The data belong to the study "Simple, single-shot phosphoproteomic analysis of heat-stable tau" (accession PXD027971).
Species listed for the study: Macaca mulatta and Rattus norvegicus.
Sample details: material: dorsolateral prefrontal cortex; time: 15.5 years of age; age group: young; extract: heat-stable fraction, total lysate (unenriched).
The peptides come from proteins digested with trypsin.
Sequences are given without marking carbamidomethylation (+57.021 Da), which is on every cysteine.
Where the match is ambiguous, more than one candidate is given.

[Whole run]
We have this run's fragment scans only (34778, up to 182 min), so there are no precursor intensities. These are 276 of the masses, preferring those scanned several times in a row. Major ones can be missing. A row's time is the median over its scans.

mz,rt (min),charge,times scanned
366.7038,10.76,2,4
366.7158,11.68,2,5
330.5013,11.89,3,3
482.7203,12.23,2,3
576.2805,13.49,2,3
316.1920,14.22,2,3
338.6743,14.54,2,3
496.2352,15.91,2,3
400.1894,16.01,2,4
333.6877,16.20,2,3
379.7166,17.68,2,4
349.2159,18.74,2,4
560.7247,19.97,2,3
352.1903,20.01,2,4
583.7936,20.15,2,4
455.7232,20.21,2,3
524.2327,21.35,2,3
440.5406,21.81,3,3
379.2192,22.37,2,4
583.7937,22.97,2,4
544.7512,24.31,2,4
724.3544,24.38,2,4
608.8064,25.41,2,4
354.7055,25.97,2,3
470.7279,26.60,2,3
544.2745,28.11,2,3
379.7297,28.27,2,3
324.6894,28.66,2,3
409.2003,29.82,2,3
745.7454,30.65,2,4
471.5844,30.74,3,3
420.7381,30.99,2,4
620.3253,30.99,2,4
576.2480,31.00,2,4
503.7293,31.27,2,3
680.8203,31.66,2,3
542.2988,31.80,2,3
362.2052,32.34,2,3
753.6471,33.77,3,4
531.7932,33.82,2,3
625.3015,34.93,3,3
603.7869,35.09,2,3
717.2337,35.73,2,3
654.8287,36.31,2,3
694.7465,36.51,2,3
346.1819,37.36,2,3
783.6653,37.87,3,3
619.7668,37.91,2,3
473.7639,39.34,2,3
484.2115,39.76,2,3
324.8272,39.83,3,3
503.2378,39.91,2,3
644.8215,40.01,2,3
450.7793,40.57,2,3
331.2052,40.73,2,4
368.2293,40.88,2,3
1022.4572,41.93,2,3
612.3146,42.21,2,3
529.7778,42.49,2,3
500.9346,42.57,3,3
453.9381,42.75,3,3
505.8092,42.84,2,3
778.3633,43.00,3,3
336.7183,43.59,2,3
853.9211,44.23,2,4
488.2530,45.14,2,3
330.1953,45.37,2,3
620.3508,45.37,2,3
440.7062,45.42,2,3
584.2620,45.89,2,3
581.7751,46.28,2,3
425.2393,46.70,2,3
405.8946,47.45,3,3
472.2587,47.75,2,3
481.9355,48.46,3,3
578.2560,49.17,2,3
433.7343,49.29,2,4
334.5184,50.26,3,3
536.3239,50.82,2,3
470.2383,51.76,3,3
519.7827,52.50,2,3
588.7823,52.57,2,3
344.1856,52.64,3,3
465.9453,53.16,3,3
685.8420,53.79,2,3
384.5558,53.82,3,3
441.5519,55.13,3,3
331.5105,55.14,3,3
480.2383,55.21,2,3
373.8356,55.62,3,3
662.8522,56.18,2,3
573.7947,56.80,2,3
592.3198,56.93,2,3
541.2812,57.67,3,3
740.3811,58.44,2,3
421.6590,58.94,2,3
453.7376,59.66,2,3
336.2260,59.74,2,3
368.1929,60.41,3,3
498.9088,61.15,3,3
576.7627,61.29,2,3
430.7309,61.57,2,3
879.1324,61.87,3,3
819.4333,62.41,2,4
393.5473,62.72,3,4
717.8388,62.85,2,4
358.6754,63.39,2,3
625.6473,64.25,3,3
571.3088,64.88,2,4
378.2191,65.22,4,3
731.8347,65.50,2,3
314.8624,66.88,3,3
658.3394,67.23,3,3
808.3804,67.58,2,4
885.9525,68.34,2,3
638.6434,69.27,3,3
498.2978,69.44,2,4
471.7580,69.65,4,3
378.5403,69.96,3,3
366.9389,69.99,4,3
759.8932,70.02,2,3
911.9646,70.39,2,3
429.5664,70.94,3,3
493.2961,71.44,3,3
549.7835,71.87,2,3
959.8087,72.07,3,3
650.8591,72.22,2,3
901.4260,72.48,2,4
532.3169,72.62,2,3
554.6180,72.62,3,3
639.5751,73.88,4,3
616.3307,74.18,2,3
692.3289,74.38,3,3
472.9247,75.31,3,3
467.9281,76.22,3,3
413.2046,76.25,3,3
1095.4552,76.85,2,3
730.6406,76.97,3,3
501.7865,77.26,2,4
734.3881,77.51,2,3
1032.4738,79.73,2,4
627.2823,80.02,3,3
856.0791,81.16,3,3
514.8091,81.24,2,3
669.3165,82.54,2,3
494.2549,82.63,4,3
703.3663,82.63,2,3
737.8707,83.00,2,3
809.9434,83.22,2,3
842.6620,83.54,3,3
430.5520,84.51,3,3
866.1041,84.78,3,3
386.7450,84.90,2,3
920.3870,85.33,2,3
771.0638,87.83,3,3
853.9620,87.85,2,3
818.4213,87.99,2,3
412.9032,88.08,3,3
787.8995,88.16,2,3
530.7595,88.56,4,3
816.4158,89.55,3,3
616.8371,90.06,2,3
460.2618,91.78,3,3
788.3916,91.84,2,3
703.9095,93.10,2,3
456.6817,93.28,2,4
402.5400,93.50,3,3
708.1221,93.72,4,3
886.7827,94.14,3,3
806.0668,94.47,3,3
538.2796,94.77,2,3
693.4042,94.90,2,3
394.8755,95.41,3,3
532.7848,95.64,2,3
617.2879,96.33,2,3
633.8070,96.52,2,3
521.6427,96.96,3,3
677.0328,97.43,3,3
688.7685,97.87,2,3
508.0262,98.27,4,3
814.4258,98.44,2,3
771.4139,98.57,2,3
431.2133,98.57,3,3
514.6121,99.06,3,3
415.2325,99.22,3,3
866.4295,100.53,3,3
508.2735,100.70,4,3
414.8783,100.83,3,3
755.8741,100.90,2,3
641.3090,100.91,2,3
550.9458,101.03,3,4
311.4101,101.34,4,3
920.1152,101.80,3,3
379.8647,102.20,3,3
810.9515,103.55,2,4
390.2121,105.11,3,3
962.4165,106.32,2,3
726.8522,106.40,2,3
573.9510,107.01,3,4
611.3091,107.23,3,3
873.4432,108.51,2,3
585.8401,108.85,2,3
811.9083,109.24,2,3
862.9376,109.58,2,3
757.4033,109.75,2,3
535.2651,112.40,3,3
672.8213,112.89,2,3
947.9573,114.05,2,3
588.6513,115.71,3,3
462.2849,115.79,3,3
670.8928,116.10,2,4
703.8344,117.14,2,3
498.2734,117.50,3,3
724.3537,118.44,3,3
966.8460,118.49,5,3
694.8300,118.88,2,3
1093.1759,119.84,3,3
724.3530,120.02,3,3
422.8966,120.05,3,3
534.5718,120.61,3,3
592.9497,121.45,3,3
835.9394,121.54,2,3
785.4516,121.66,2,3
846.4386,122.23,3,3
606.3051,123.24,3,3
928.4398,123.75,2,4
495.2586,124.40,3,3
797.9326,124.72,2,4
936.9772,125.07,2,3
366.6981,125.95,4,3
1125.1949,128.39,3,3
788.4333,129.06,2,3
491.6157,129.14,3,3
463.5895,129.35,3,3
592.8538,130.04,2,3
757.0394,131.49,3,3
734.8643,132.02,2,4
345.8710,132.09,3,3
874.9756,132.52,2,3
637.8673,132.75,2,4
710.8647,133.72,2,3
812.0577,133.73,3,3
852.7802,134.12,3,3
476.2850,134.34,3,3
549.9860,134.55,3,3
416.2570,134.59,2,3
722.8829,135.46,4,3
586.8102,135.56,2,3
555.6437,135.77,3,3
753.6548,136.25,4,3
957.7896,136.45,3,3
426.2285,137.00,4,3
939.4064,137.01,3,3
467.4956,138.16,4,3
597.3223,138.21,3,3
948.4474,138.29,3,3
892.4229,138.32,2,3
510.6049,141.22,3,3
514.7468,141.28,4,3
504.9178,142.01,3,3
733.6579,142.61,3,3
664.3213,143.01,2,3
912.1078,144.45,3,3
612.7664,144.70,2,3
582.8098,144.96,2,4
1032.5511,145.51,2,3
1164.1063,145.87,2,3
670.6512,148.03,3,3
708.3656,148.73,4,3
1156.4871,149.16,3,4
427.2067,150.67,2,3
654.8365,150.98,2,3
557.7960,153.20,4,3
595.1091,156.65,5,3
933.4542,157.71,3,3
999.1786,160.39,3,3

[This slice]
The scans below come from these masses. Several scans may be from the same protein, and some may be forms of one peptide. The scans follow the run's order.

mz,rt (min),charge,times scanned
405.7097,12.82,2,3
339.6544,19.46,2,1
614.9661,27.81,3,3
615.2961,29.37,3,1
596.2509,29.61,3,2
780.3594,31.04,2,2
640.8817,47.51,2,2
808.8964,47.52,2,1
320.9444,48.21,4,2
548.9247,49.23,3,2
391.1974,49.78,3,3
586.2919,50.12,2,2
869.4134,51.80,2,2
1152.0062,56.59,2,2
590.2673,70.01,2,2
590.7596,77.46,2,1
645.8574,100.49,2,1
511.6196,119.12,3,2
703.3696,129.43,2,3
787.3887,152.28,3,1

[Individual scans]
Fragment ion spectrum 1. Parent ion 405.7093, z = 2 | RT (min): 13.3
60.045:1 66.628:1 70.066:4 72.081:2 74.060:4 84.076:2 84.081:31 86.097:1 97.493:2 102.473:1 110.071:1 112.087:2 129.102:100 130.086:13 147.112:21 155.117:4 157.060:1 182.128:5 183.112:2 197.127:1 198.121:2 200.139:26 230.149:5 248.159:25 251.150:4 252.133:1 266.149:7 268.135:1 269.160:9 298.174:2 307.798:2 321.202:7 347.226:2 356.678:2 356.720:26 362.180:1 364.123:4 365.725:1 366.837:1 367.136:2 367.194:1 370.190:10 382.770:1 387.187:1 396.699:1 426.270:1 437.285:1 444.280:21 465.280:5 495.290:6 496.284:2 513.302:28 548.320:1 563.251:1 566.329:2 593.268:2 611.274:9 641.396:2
Explained peaks: 147.112 is y1 +K, 248.159 is y2 +T, 347.226 is y3 +V, 444.280 is y4 +P, 611.274 is y5 +S[Phospho], 370.190 is y6^2 +K, 200.139 is b2 +AK, 367.136 is b3 +S[Phospho], 563.251 is b5 +PV, 129.102 is y1-H2O, 130.086 is y1-NH3, 230.149 is y2-H2O, 426.270 is y4-H2O, 513.302 is y5-H3PO4, 593.268 is y5-H2O, 641.396 is y6-H3PO4, 321.202 is y6-H3PO4^2, 182.128 is b2-H2O, 183.112 is b2-NH3, 269.160 is b3-H3PO4, 465.280 is b5-H3PO4, 566.329 is b6-H3PO4, 356.720 is p-H3PO4^2, 396.699 is p-H2O^2, 197.127 is int. PV, 298.174 is int. PVT, 364.123 is int. S[Phospho]PV, 70.066 is imm P, 72.081 is imm V, 74.060 is imm T, 84.081 is imm K-NH3
Sequences that fit: {"AKS[Phospho]PVTK": "95%"}

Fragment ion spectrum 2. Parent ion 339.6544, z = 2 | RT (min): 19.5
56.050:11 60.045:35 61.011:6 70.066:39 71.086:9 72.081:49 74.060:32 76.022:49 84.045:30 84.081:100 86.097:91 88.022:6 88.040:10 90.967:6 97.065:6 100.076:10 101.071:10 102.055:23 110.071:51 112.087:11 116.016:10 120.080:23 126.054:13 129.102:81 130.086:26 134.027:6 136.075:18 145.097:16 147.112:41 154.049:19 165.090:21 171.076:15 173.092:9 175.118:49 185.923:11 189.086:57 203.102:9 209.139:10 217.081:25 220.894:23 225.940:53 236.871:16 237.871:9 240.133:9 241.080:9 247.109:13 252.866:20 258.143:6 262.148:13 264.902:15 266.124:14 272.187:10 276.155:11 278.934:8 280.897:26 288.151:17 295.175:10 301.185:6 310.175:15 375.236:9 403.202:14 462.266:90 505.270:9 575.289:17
Explained peaks: none made
Sequences that fit: none found

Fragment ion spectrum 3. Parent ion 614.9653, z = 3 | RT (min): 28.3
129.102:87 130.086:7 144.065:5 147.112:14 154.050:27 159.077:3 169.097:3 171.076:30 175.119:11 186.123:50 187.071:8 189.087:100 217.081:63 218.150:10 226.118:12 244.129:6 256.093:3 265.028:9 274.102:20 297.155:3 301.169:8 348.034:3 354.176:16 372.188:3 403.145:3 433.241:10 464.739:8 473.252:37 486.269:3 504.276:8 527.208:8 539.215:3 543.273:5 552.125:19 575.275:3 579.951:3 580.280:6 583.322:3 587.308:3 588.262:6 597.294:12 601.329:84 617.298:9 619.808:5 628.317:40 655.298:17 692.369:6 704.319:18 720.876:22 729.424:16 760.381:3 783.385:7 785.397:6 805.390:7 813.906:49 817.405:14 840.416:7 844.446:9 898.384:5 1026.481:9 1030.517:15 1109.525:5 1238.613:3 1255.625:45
Explained peaks: 147.112 is y1 +K, 218.150 is y2 +A, 433.241 is y4 +SQ, 504.276 is y5 +A, 601.329 is y6 +P, 301.169 is y6^2, 729.424 is y7 +K, 844.446 is y8 +D, 1030.517 is y10 +GE, 1255.625 is y12 +PQ, 628.317 is y12^2, 692.369 is y13^2 +K, 720.876 is y14^2 +G, 785.397 is y15^2 +E, 813.906 is y16^2 +G, 217.081 is b2 +SE, 274.102 is b3 +G, 403.145 is b4 +E, 588.262 is b6 +GK, 129.102 is y1-H2O, 130.086 is y1-NH3, 486.269 is y5-H2O, 244.129 is y5-NH3^2, 583.322 is y6-H2O, 619.808 is y12-NH3^2, 805.390 is y16-NH3^2, 256.093 is b3-H2O, 189.087 is a2, 159.077 is int. AS, 169.097 is int. PA, 186.123 is int. GK, 187.071 is int. EG, 226.118 is int. PQ, 372.188 is int. GEGK, 527.208 is int. PQGED
Sequences that fit: {"SEGEGKPQGEDKPASQAK": "99%"}

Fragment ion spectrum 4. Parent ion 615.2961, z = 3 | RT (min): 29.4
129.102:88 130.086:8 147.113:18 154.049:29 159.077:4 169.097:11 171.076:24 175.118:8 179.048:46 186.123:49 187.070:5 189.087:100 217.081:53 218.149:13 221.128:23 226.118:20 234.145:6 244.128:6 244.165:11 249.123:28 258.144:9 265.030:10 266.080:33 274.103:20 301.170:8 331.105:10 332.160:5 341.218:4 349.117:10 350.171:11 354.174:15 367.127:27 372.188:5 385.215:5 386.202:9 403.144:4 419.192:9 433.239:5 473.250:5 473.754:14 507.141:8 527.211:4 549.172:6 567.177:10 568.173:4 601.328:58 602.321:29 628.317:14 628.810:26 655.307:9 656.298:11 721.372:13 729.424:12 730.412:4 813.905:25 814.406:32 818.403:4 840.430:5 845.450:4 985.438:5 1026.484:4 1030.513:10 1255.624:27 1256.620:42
Explained peaks: 147.113 is y1 +K, 218.149 is y2 +A, 433.239 is y4 +SQ, 601.328 is y6 +PA, 301.170 is y6^2, 729.424 is y7 +K, 1030.513 is y10 +GED, 1255.624 is y12 +PQ, 628.317 is y12^2, 813.905 is y16^2, 217.081 is b2 +SE, 274.103 is b3 +G, 403.144 is b4 +E, 129.102 is y1-H2O, 130.086 is y1-NH3, 244.128 is y5-NH3^2, 189.087 is a2, 372.188 is int. GEGK, 527.211 is int. PQGED, 655.307 is int. PQGEDK, 814.406 is y16^2+i, 1256.620 is y12+i
Sequences that fit: {"SEGEGKPQGEDKPASQAK picked at isotope +1": "55%", "SEGEGKPQ[Deamidated]GEDKPASQAK": "30%"}
The extra dalton could be deamidation or an isotope peak.

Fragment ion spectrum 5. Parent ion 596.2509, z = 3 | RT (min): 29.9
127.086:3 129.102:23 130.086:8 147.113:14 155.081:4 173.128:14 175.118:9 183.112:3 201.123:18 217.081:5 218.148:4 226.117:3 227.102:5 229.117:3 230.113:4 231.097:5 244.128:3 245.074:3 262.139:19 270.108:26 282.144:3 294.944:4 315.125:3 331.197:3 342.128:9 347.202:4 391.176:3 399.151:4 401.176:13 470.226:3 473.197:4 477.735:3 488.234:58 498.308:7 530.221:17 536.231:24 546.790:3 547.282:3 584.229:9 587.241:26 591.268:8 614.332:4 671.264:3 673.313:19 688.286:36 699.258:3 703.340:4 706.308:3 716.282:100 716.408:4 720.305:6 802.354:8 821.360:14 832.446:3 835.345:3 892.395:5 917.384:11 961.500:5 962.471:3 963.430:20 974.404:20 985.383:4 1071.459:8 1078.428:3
Explained peaks: 147.113 is y1 +K, 262.139 is y2 +D, 488.234 is y4 +PE, 673.313 is y6 +GQ, 802.354 is y7 +E, 917.384 is y8 +D, 974.404 is y9 +G, 1071.459 is y10 +P, 536.231 is y10^2, 401.176 is b3 +RED, 530.221 is b4 +E, 587.241 is b5 +G, 716.282 is b6 +E, 985.383 is b9 +PGD, 129.102 is y1-H2O, 130.086 is y1-NH3, 244.128 is y2-H2O, 470.226 is y4-H2O, 699.258 is b6-NH3, 688.286 is a6, 127.086 is int. PG-CO, 155.081 is int. PG, 217.081 is int. ED-CO, 226.117 is int. QP, 227.102 is int. EP, 245.074 is int. ED, 270.108 is int. PGD, 342.128 is int. PED, 399.151 is int. EPGD, 584.229 is int. PGDEGQ
Sequences that fit: {"REDEGEPGDEGQPEDK": "99%"}

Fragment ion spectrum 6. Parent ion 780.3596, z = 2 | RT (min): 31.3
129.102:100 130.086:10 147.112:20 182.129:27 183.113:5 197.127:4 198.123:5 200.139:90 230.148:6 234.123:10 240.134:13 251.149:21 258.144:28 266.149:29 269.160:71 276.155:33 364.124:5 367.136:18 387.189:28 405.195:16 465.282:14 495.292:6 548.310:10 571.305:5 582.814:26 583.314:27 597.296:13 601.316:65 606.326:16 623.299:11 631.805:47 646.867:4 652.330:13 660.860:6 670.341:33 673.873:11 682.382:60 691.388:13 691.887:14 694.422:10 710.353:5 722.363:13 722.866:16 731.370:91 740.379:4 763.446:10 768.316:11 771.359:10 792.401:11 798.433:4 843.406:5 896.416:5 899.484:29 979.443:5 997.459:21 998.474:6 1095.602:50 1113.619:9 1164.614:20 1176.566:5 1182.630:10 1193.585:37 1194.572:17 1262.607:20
Compared with scan 1, the neutral mass is about 749.30 Da heavier. Shared peaks include scan 1's b2, b3 and y1. Moved by the same mass: that scan's y2 to 997.459 (y8 here), y4 to 1193.585 (y10 here).
Explained peaks: 147.112 is y1 +K, 276.155 is y2 +E, 405.195 is y3 +E, 601.316 is y5 +PV, 768.316 is y6 +S[Phospho], 896.416 is y7 +K, 997.459 is y8 +T, 1193.585 is y10 +PV, 597.296 is y10^2, 200.139 is b2 +AK, 367.136 is b3 +S[Phospho], 792.401 is b7, 129.102 is y1-H2O, 130.086 is y1-NH3, 258.144 is y2-H2O, 387.189 is y3-H2O, 583.314 is y5-H2O, 670.341 is y6-H3PO4, 798.433 is y7-H3PO4, 899.484 is y8-H3PO4, 979.443 is y8-H2O, 1095.602 is y10-H3PO4, 548.310 is y10-H3PO4^2, 1262.607 is y11-H3PO4, 631.805 is y11-H3PO4^2, 182.129 is b2-H2O, 183.113 is b2-NH3, 269.160 is b3-H3PO4, 465.282 is b5-H3PO4, 694.422 is b7-H3PO4, 731.370 is p-H3PO4^2, 771.359 is p-H2O^2, 197.127 is int. PV, 230.148 is int. TK, 364.124 is int. S[Phospho]PV
Sequences that fit: {"AKS[Phospho]PVTKS[Phospho]PVEEK": "99%"}

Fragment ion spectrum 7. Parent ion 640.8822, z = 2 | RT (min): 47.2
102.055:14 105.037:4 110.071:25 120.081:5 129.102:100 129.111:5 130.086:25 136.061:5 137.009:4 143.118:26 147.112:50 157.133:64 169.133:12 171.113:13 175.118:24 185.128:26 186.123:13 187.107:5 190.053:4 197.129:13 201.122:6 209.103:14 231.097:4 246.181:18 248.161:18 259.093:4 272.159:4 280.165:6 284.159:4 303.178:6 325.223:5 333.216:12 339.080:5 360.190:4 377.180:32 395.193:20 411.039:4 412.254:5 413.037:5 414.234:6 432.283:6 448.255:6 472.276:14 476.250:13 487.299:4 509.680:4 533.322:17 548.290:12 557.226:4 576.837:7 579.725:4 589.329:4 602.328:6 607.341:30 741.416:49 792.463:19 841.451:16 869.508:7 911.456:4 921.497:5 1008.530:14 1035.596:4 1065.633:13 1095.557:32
Explained peaks: 147.112 is y1 +K, 246.181 is y2 +V, 472.276 is y4 +PE, 741.416 is y7 +PTA, 869.508 is y8 +K, 1065.633 is y10 +PV, 533.322 is y10^2, 576.837 is y11^2 +S, 412.254 is b4, 1035.596 is b10, 129.102 is y1-H2O, 130.086 is y1-NH3, 792.463 is b8-NH3, 284.159 is int. SPV, 325.223 is int. PVK, 102.055 is imm E
Sequences that fit: {"KSPVKPTAPEVK": "99%"}

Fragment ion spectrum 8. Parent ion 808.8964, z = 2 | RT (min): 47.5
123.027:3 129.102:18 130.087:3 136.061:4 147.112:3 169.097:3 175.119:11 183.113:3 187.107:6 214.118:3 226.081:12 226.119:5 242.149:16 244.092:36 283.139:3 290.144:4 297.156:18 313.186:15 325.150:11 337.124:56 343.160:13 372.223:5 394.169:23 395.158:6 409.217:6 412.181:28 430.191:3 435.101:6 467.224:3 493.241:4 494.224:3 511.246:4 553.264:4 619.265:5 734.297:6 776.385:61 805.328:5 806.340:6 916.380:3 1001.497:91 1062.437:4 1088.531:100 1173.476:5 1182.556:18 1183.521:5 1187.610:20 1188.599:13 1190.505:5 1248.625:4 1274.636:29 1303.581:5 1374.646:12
Explained peaks: 175.119 is y1 +R, 776.385 is y8, 1001.497 is y10 +PQ, 1088.531 is y11 +S, 1274.636 is y13 +SV, 244.092 is b2 +EN, 343.160 is b3 +V, 430.191 is b4 +S, 226.081 is b2-H2O, 325.150 is b3-H2O, 412.181 is b4-H2O, 511.246 is b5-H2O, 169.097 is int. VS-H2O, 187.107 is int. VS, 214.118 is int. NV, 226.119 is int. PQ, 283.139 is int. QPG, 467.224 is int. PQPGS
Sequences that fit: {"ENVSVSPQPGSSSVSR": "90%"}
Probable second peptide in the scan: IQALQQQADEAEDR (2+), giving 242.149 is b2, 290.144 is y2, 313.186 is b3, 619.265 is y5, 734.297 is y6, 805.328 is y7

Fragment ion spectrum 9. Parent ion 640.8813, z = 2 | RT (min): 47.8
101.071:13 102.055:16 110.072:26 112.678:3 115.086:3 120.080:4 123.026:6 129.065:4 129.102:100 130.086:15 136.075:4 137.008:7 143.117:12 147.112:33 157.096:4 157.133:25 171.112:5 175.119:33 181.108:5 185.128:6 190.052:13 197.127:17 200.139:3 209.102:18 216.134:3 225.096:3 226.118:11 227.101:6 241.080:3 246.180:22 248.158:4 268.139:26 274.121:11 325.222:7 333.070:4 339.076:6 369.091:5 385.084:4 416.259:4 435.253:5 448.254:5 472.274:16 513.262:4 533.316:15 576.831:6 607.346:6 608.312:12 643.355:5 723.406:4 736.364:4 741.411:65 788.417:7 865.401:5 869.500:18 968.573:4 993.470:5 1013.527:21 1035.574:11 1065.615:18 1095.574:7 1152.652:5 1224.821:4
The same precursor as scan 7. Shared peaks include scan 7's y1, y2, y4, y7, y8, y10, y10^2 and y11^2.
Explained peaks: 147.112 is y1 +K, 246.180 is y2 +V, 472.274 is y4 +PE, 741.411 is y7 +PTA, 869.500 is y8 +K, 435.253 is y8^2, 968.573 is y9 +V, 1065.615 is y10 +P, 533.316 is y10^2, 1152.652 is y11 +S, 576.831 is y11^2, 216.134 is b2 +KS, 1035.574 is b10, 129.102 is y1-H2O, 130.086 is y1-NH3, 723.406 is y7-H2O, 325.222 is int. PVK, 102.055 is imm E
Sequences that fit: {"KSPVKPTAPEVK": "99%"}

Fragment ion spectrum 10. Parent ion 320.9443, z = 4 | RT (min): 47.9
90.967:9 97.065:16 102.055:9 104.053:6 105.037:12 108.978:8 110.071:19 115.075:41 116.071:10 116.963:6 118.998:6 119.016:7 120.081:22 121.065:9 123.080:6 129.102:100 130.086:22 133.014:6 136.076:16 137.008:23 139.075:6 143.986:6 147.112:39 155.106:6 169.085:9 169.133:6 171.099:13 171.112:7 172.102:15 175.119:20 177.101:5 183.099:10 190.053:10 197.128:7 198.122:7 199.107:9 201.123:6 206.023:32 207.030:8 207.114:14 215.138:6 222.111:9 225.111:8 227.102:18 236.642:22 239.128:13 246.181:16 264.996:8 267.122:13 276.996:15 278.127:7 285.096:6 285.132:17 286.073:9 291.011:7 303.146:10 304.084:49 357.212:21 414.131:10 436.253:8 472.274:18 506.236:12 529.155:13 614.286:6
The same neutral mass as scan 9, in a different charge state and at about the same time. Recurring here: scan 9's y1, y2 and y4.
Explained peaks: 147.112 is y1 +K, 246.181 is y2 +V, 472.274 is y4 +PE, 236.642 is y4^2, 129.102 is y1-H2O, 130.086 is y1-NH3, 357.212 is y3-H2O, 198.122 is b2-H2O, 199.107 is b2-NH3, 102.055 is imm E
Sequences that fit: {"KSPVKPTAPEVK": "90%"}

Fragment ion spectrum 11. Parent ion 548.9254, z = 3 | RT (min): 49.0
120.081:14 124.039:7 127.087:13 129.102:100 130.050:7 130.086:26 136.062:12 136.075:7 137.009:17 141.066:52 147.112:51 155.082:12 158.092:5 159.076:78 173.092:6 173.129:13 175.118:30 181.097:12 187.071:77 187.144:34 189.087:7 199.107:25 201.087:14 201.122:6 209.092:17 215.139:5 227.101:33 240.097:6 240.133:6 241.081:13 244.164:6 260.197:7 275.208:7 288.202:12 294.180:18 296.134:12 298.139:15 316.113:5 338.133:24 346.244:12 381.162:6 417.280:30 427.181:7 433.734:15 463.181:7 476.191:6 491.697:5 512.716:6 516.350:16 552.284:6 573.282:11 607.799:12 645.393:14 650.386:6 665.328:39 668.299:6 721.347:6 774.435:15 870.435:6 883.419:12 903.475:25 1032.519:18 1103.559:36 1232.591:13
Explained peaks: 147.112 is y1 +K, 275.208 is y2 +K, 346.244 is y3 +A, 417.280 is y4 +A, 516.350 is y5 +V, 645.393 is y6 +E, 774.435 is y7 +E, 903.475 is y8 +E, 1032.519 is y9 +E, 1103.559 is y10 +A, 552.284 is y10^2, 1232.591 is y11 +E, 665.328 is y12^2 +P, 187.071 is b2 +GE, 316.113 is b3 +E, 129.102 is y1-H2O, 130.086 is y1-NH3, 607.799 is y11-H2O^2, 159.076 is a2, 173.092 is int. EA-CO, 199.107 is int. EP-CO, 201.087 is int. EA, 209.092 is int. EP-H2O, 227.101 is int. EP, 298.139 is int. PEA, 427.181 is int. EPEA
Sequences that fit: {"GEEPEAEEEEVAAKK": "99%"}

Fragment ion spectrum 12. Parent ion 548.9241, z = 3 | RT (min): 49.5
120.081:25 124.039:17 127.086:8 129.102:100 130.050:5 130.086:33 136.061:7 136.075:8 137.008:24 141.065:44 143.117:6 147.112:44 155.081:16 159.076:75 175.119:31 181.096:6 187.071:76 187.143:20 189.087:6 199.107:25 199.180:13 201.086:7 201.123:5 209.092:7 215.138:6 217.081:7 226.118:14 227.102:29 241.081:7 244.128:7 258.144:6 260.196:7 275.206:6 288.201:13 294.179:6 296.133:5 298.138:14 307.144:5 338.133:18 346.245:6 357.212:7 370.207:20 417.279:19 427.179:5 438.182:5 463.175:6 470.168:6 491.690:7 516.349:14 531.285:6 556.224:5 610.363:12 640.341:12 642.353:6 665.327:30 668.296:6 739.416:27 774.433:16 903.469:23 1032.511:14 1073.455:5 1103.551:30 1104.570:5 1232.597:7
The same precursor as scan 11. The peaks in common include that scan's y4, y5, y7, y8, y9, y10, y11 and y12^2.
Explained peaks: 147.112 is y1 +K, 275.206 is y2 +K, 346.245 is y3 +A, 417.279 is y4 +A, 516.349 is y5 +V, 774.433 is y7 +EE, 903.469 is y8 +E, 1032.511 is y9 +E, 1103.551 is y10 +A, 1232.597 is y11 +E, 665.327 is y12^2 +P, 187.071 is b2 +GE, 129.102 is y1-H2O, 130.086 is y1-NH3, 159.076 is a2, 298.138 is int. PEA, 427.179 is int. EPEA, 556.224 is int. PEAEE
Sequences that fit: {"GEEPEAEEEEVAAKK": "99%"}

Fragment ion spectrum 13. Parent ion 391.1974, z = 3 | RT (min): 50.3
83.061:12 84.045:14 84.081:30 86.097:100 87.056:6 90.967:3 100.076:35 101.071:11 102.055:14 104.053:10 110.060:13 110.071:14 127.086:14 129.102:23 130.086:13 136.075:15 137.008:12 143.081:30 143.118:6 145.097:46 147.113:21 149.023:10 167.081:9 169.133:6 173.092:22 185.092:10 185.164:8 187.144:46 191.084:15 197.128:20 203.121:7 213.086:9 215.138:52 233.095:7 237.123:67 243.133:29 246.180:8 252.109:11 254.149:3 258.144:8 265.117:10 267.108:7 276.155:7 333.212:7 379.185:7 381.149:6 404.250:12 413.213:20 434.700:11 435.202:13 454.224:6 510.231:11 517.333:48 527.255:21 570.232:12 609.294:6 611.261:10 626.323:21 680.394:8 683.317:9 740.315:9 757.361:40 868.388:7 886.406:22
Explained peaks: 147.113 is y1 +K, 276.155 is y2 +E, 413.213 is y3 +H, 527.255 is y4 +N, 626.323 is y5 +V, 757.361 is y6 +M, 379.185 is y6^2, 886.406 is y7 +E, 173.092 is b2 +AT, 129.102 is y1-H2O, 130.086 is y1-NH3, 258.144 is y2-H2O, 510.231 is y4-NH3, 609.294 is y5-NH3, 868.388 is y7-H2O, 434.700 is y7-H2O^2, 145.097 is a2, 381.149 is int. NHE, 84.045 is imm E-H2O, 84.081 is imm K-NH3, 86.097 is imm L/I, 87.056 is imm N, 102.055 is imm E, 104.053 is imm M, 110.071 is imm H
Sequences that fit: {"ATLEMVNHEK": "99%"}

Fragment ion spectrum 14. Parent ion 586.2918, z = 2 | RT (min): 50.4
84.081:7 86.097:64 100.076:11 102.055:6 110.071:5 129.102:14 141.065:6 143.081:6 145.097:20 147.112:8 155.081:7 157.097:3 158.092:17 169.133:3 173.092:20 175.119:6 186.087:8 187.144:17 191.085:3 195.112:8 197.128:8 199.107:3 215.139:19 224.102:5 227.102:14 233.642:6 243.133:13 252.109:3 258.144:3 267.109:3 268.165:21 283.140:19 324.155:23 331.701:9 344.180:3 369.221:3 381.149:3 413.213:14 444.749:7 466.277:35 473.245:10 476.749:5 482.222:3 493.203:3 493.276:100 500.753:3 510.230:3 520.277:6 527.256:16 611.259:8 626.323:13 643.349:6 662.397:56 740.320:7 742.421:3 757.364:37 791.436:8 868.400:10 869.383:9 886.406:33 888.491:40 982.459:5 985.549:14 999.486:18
Same neutral mass as scan 13, in a different charge state and at about the same time. The peaks in common include that scan's b2, y1, y3, y4, y5, y6 and y7.
Explained peaks: 147.112 is y1 +K, 413.213 is y3 +HE, 527.256 is y4 +N, 626.323 is y5 +V, 757.364 is y6 +M, 886.406 is y7 +E, 999.486 is y8 +L, 173.092 is b2 +AT, 129.102 is y1-H2O, 258.144 is y2-H2O, 510.230 is y4-NH3, 868.400 is y7-H2O, 869.383 is y7-NH3, 982.459 is y8-NH3, 155.081 is b2-H2O, 268.165 is b3-H2O, 145.097 is a2, 344.180 is int. TLE, 381.149 is int. NHE, 84.081 is imm K-NH3, 86.097 is imm L/I, 102.055 is imm E, 110.071 is imm H
Sequences that fit: {"ATLEMVNHEK": "99%"}
Probable second peptide in the scan: NAPPEPVPPPR (2+), giving 175.119 is y1, 186.087 is b2, 283.140 is b3, 369.221 is y3, 466.277 is y4, 662.397 is y6, 791.436 is y7, 888.491 is y8, 985.549 is y9

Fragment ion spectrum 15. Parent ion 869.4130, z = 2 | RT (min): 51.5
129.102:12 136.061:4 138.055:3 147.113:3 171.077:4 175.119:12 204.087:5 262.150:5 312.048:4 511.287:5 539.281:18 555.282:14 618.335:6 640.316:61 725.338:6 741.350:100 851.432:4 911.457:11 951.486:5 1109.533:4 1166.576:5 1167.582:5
Explained peaks: none made
Sequences that fit: no peptide assigned

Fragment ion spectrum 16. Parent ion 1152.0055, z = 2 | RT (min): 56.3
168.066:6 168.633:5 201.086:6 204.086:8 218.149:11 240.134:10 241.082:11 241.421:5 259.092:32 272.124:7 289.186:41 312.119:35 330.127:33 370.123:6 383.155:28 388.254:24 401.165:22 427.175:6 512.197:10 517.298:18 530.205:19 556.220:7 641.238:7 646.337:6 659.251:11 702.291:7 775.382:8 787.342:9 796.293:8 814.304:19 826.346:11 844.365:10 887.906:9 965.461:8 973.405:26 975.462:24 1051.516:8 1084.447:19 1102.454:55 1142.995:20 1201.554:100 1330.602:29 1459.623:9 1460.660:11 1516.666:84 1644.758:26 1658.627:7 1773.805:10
Explained peaks: 218.149 is y2 +AK, 289.186 is y3 +A, 388.254 is y4 +V, 517.298 is y5 +E, 646.337 is y6 +E, 775.382 is y7 +E, 975.462 is y9 +AE, 1201.554 is y11 +PE, 1330.602 is y12 +E, 1459.623 is y13 +E, 1516.666 is y14 +G, 1644.758 is y15 +K, 1773.805 is y16 +E, 259.092 is b2 +EE, 330.127 is b3 +A, 401.165 is b4 +A, 530.205 is b5 +E, 659.251 is b6 +E, 787.342 is b7 +K, 844.365 is b8 +G, 973.405 is b9 +E, 1102.454 is b10 +E, 241.082 is b2-H2O, 312.119 is b3-H2O, 383.155 is b4-H2O, 512.197 is b5-H2O, 641.238 is b6-H2O, 826.346 is b8-H2O, 1084.447 is b10-H2O, 1142.995 is p-H2O^2, 201.086 is int. EA, 272.124 is int. EAA, 556.220 is int. PEAEE
Sequences that fit: {"EEAAEEKGEEPEAEEEEVAAK": "99%"}

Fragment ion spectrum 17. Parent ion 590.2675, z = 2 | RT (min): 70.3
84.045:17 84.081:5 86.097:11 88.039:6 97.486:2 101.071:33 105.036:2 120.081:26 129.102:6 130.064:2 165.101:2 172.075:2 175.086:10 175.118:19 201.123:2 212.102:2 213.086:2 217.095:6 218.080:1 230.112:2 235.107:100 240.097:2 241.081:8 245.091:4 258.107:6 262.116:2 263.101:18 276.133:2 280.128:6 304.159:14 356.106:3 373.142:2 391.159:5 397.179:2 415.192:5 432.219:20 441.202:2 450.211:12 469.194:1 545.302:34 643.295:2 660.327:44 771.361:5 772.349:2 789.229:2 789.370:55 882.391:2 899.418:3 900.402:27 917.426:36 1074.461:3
Explained peaks: 175.118 is y1 +R, 304.159 is y2 +E, 432.219 is y3 +Q, 545.302 is y4 +L, 660.327 is y5 +D, 789.370 is y6 +E, 917.426 is y7 +Q, 263.101 is b2 +DF, 391.159 is b3 +Q, 415.192 is y3-NH3, 643.295 is y5-NH3, 771.361 is y6-H2O, 772.349 is y6-NH3, 899.418 is y7-H2O, 900.402 is y7-NH3, 450.211 is y7-H2O^2, 245.091 is b2-H2O, 88.039 is a1, 235.107 is a2, 230.112 is int. QE-CO, 240.097 is int. QE-H2O, 258.107 is int. QE, 276.133 is int. FQ, 84.045 is imm E-H2O, 86.097 is imm L/I, 101.071 is imm Q, 120.081 is imm F
Sequences that fit: {"DFQEDLQER": "99%"}

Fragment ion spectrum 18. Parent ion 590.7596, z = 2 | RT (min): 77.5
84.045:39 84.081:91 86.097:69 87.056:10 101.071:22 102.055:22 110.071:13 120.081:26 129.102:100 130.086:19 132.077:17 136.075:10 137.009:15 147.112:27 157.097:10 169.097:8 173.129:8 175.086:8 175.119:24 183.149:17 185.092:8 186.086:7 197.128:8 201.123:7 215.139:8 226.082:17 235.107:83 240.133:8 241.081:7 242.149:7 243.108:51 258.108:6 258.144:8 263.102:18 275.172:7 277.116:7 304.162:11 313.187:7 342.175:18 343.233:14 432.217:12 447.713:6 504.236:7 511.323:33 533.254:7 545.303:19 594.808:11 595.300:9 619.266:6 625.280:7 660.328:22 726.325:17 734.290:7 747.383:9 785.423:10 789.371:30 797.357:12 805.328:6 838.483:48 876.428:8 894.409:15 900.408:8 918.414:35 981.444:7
Compared with scan 17, the neutral mass is about 0.98 Da heavier. Shared peaks include scan 17's b2, y1, y2, y3, y4, y5 and y6. Shifted by that mass: scan 17's y7 to 918.414.
Explained peaks: 175.119 is y1 +R, 304.162 is y2 +E, 432.217 is y3 +Q, 545.303 is y4 +L, 660.328 is y5 +D, 789.371 is y6 +E, 918.414 is y7 +Q[Deamidated], 263.102 is b2 +DF, 900.408 is y7-H2O, 235.107 is a2, 84.045 is imm E-H2O, 86.097 is imm L/I, 101.071 is imm Q, 102.055 is imm E, 120.081 is imm F
Sequences that fit: {"DFQ[Deamidated]EDLQER": "99%"}

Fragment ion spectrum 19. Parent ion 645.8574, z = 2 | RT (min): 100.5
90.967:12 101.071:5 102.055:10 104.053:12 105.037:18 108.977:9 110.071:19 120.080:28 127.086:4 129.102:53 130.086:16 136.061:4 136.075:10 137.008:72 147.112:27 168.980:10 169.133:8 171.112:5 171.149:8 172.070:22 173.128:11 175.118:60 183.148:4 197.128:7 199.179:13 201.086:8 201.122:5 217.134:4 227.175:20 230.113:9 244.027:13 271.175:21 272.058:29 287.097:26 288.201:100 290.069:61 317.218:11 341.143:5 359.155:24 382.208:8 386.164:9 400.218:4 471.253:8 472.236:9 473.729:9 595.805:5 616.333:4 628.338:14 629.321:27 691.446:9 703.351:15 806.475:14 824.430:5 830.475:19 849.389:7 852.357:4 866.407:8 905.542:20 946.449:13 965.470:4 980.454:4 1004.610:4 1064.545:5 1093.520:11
Explained peaks: 147.112 is y1 +K, 317.218 is y3 +GI, 691.446 is y6 +KFV, 806.475 is y7 +D, 905.542 is y8 +V, 1004.610 is y9 +V, 172.070 is b2 +NG, 287.097 is b3 +D, 386.164 is b4 +V, 129.102 is y1-H2O, 130.086 is y1-NH3, 120.080 is imm F
Sequences that fit: {"NGDVVDKFVGIK": "99%"}

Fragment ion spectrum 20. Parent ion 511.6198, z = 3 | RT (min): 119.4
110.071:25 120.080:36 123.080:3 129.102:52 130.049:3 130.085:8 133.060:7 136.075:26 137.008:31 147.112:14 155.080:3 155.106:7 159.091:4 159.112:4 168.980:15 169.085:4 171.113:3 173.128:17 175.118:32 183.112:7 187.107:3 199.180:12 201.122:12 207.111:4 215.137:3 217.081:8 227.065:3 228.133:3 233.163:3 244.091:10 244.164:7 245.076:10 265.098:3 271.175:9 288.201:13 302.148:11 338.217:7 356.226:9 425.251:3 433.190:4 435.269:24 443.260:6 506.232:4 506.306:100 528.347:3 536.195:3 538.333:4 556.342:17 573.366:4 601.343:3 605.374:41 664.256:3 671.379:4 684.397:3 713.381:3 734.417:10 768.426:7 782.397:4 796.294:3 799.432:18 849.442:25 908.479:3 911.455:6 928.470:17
Explained peaks: 175.118 is y1 +R, 288.201 is y2 +L, 435.269 is y3 +F, 506.306 is y4 +A, 605.374 is y5 +V, 734.417 is y6 +E, 849.442 is y7 +D, 356.226 is b3 +KVQ, 443.260 is b4 +S, 556.342 is b5 +L, 684.397 is b6 +Q, 799.432 is b7 +D, 928.470 is b8 +E, 271.175 is y2-NH3, 338.217 is b3-H2O, 425.251 is b4-H2O, 538.333 is b5-H2O, 782.397 is b7-NH3, 528.347 is a5, 171.113 is int. VA, 173.128 is int. SL-CO, 183.112 is int. SL-H2O, 201.122 is int. SL, 217.081 is int. DE-CO, 227.065 is int. DE-H2O, 228.133 is int. VQ, 244.091 is int. QD, 245.076 is int. DE, 120.080 is imm F
Sequences that fit: {"KVQSLQDEVAFLR": "99%"}

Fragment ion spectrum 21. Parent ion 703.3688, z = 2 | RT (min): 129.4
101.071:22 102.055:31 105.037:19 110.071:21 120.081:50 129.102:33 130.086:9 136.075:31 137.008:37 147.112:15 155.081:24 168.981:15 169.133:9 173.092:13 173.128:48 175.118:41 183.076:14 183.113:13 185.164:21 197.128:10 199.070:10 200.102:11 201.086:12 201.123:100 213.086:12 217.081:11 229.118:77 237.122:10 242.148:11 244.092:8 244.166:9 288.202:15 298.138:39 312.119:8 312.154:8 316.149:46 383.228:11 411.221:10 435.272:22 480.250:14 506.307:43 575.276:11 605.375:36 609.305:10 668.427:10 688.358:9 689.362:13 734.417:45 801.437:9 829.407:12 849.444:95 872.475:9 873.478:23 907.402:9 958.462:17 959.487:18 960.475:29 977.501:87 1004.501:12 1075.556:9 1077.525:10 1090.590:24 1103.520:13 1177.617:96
Relative to scan 20, this peptide measures about 127.11 Da lighter. Shared peaks include scan 20's y1, y2, y3, y4, y5, y6 and y7. Shifted by that mass: scan 20's b3 to 229.118 (b2 here), b4 to 316.149 (b3 here).
Explained peaks: 175.118 is y1 +R, 288.202 is y2 +L, 435.272 is y3 +F, 506.307 is y4 +A, 605.375 is y5 +V, 734.417 is y6 +E, 849.444 is y7 +D, 977.501 is y8 +Q, 1090.590 is y9 +L, 1177.617 is y10 +S, 229.118 is b2 +VQ[Deamidated], 316.149 is b3 +S, 959.487 is y8-H2O, 960.475 is y8-NH3, 480.250 is y8-H2O^2, 298.138 is b3-H2O, 411.221 is b4-H2O, 201.123 is a2, 199.070 is int. Q[Deamidated]S-H2O, 217.081 is int. Q[Deamidated]S, 242.148 is int. LQ, 244.092 is int. QD, 101.071 is imm Q, 102.055 is imm E, 120.081 is imm F
Sequences that fit: {"VQ[Deamidated]SLQDEVAFLR": "98%"}

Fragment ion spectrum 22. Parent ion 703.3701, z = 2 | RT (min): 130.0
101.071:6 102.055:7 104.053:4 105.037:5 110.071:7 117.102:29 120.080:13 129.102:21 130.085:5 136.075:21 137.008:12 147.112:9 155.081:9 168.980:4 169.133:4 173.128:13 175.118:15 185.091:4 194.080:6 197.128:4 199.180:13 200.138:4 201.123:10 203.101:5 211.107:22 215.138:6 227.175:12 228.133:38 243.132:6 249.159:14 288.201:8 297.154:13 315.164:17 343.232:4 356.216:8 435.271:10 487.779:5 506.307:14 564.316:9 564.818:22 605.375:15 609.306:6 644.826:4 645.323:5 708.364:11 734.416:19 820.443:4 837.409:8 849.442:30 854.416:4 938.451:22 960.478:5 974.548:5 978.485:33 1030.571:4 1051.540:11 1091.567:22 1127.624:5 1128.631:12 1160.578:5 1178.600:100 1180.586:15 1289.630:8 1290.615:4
The same precursor as scan 21. A modification may sit on another residue here, which would move the fragments between the two sites. Recurring here: scan 21's y1, y2, y3, y4, y5, y6 and y7.
Explained peaks: 175.118 is y1 +R, 288.201 is y2 +L, 435.271 is y3 +F, 506.307 is y4 +A, 605.375 is y5 +V, 734.416 is y6 +E, 849.442 is y7 +D, 978.485 is y8 +Q[Deamidated], 1091.567 is y9 +L, 1178.600 is y10 +S, 228.133 is b2 +VQ, 315.164 is b3 +S, 960.478 is y8-H2O, 1289.630 is y11-NH3, 644.826 is y11-H2O^2, 645.323 is y11-NH3^2, 211.107 is b2-NH3, 297.154 is b3-H2O, 200.138 is a2, 173.128 is int. SL-CO, 201.123 is int. SL, 215.138 is int. LQ[Deamidated]-CO, 243.132 is int. LQ[Deamidated], 101.071 is imm Q, 102.055 is imm E, 120.080 is imm F
Sequences that fit: {"VQSLQ[Deamidated]DEVAFLR": "99%"}

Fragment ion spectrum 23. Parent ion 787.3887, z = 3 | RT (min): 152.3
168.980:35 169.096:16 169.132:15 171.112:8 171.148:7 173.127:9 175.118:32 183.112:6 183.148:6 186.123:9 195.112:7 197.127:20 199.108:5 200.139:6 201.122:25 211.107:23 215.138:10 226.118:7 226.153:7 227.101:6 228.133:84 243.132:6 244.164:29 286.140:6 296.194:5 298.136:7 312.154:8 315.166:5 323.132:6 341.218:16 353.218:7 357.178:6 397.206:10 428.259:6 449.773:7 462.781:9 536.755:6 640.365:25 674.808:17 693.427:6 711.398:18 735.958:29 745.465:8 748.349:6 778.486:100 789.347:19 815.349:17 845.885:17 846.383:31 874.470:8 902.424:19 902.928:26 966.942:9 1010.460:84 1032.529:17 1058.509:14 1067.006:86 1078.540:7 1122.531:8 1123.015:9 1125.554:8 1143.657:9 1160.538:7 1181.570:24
Explained peaks: 175.118 is y1 +R, 536.755 is y8^2, 674.808 is y10^2 +FE, 789.347 is y12^2 +ND, 845.885 is y13^2 +L, 902.424 is y14^2 +L, 966.942 is y15^2 +E, 1010.460 is y16^2 +S, 1067.006 is y17^2 +L, 228.133 is b2 +VQ, 341.218 is b3 +L, 1058.509 is y17-NH3^2, 1122.531 is y18-NH3^2, 211.107 is b2-NH3, 200.139 is a2, 846.383 is y13^2+i, 902.928 is y14^2+i
Sequences that fit: {"VQLSELLNDFEERPEEQER": "90%"}

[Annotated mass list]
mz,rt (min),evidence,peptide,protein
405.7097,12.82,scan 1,AKS[Phospho]PVTK,NEFM
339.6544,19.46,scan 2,unassigned,-
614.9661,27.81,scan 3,SEGEGKPQGEDKPASQAK,TCEAL6
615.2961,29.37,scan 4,SEGEGKPQGEDKPASQAK picked at isotope +1 (uncertain),TCEAL6
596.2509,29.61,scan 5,REDEGEPGDEGQPEDK,TCEAL6
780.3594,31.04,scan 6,AKS[Phospho]PVTKS[Phospho]PVEEK,NEFM
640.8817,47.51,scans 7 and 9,KSPVKPTAPEVK,NEFM
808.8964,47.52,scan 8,ENVSVSPQPGSSSVSR,CRACD
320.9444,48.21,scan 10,KSPVKPTAPEVK,NEFM
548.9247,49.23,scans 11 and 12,GEEPEAEEEEVAAKK,NEFM
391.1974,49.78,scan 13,ATLEMVNHEK,NEFM
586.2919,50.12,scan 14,ATLEMVNHEK,NEFM
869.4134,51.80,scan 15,unassigned,-
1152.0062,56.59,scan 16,EEAAEEKGEEPEAEEEEVAAK,NEFM
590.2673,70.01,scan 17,DFQEDLQER,TCEAL6
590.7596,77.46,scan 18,DFQ[Deamidated]EDLQER,TCEAL6
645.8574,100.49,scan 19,NGDVVDKFVGIK,TXN2
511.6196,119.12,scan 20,KVQSLQDEVAFLR,NEFM
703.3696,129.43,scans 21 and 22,VQSLQ[Deamidated]DEVAFLR,NEFM
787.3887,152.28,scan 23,VQLSELLNDFEERPEEQER,CRACD

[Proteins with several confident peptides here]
- Scans 1, 6, 7, 9, 10, 11, 12, 13, 14, 16, 20, 21 and 22: 8 peptides of Neurofilament medium polypeptide (NEFM, F6XT64). These scans cover residues 159-168, 223-235, 490-522 and 629-641 of its 919 residues.
- Scans 3, 4, 5, 17 and 18: 3 peptides of Transcription elongation factor A like 6 (TCEAL6, F6V1R2). These scans cover residues 48-63, 72-89 and 124-132 of its 200 residues.
- Scans 8 and 23: 2 peptides of Capping protein inhibiting regulator of actin dynamics (CRACD, A0A1D5R6L4). These scans cover residues 434-452 and 1132-1147 of its 1240 residues.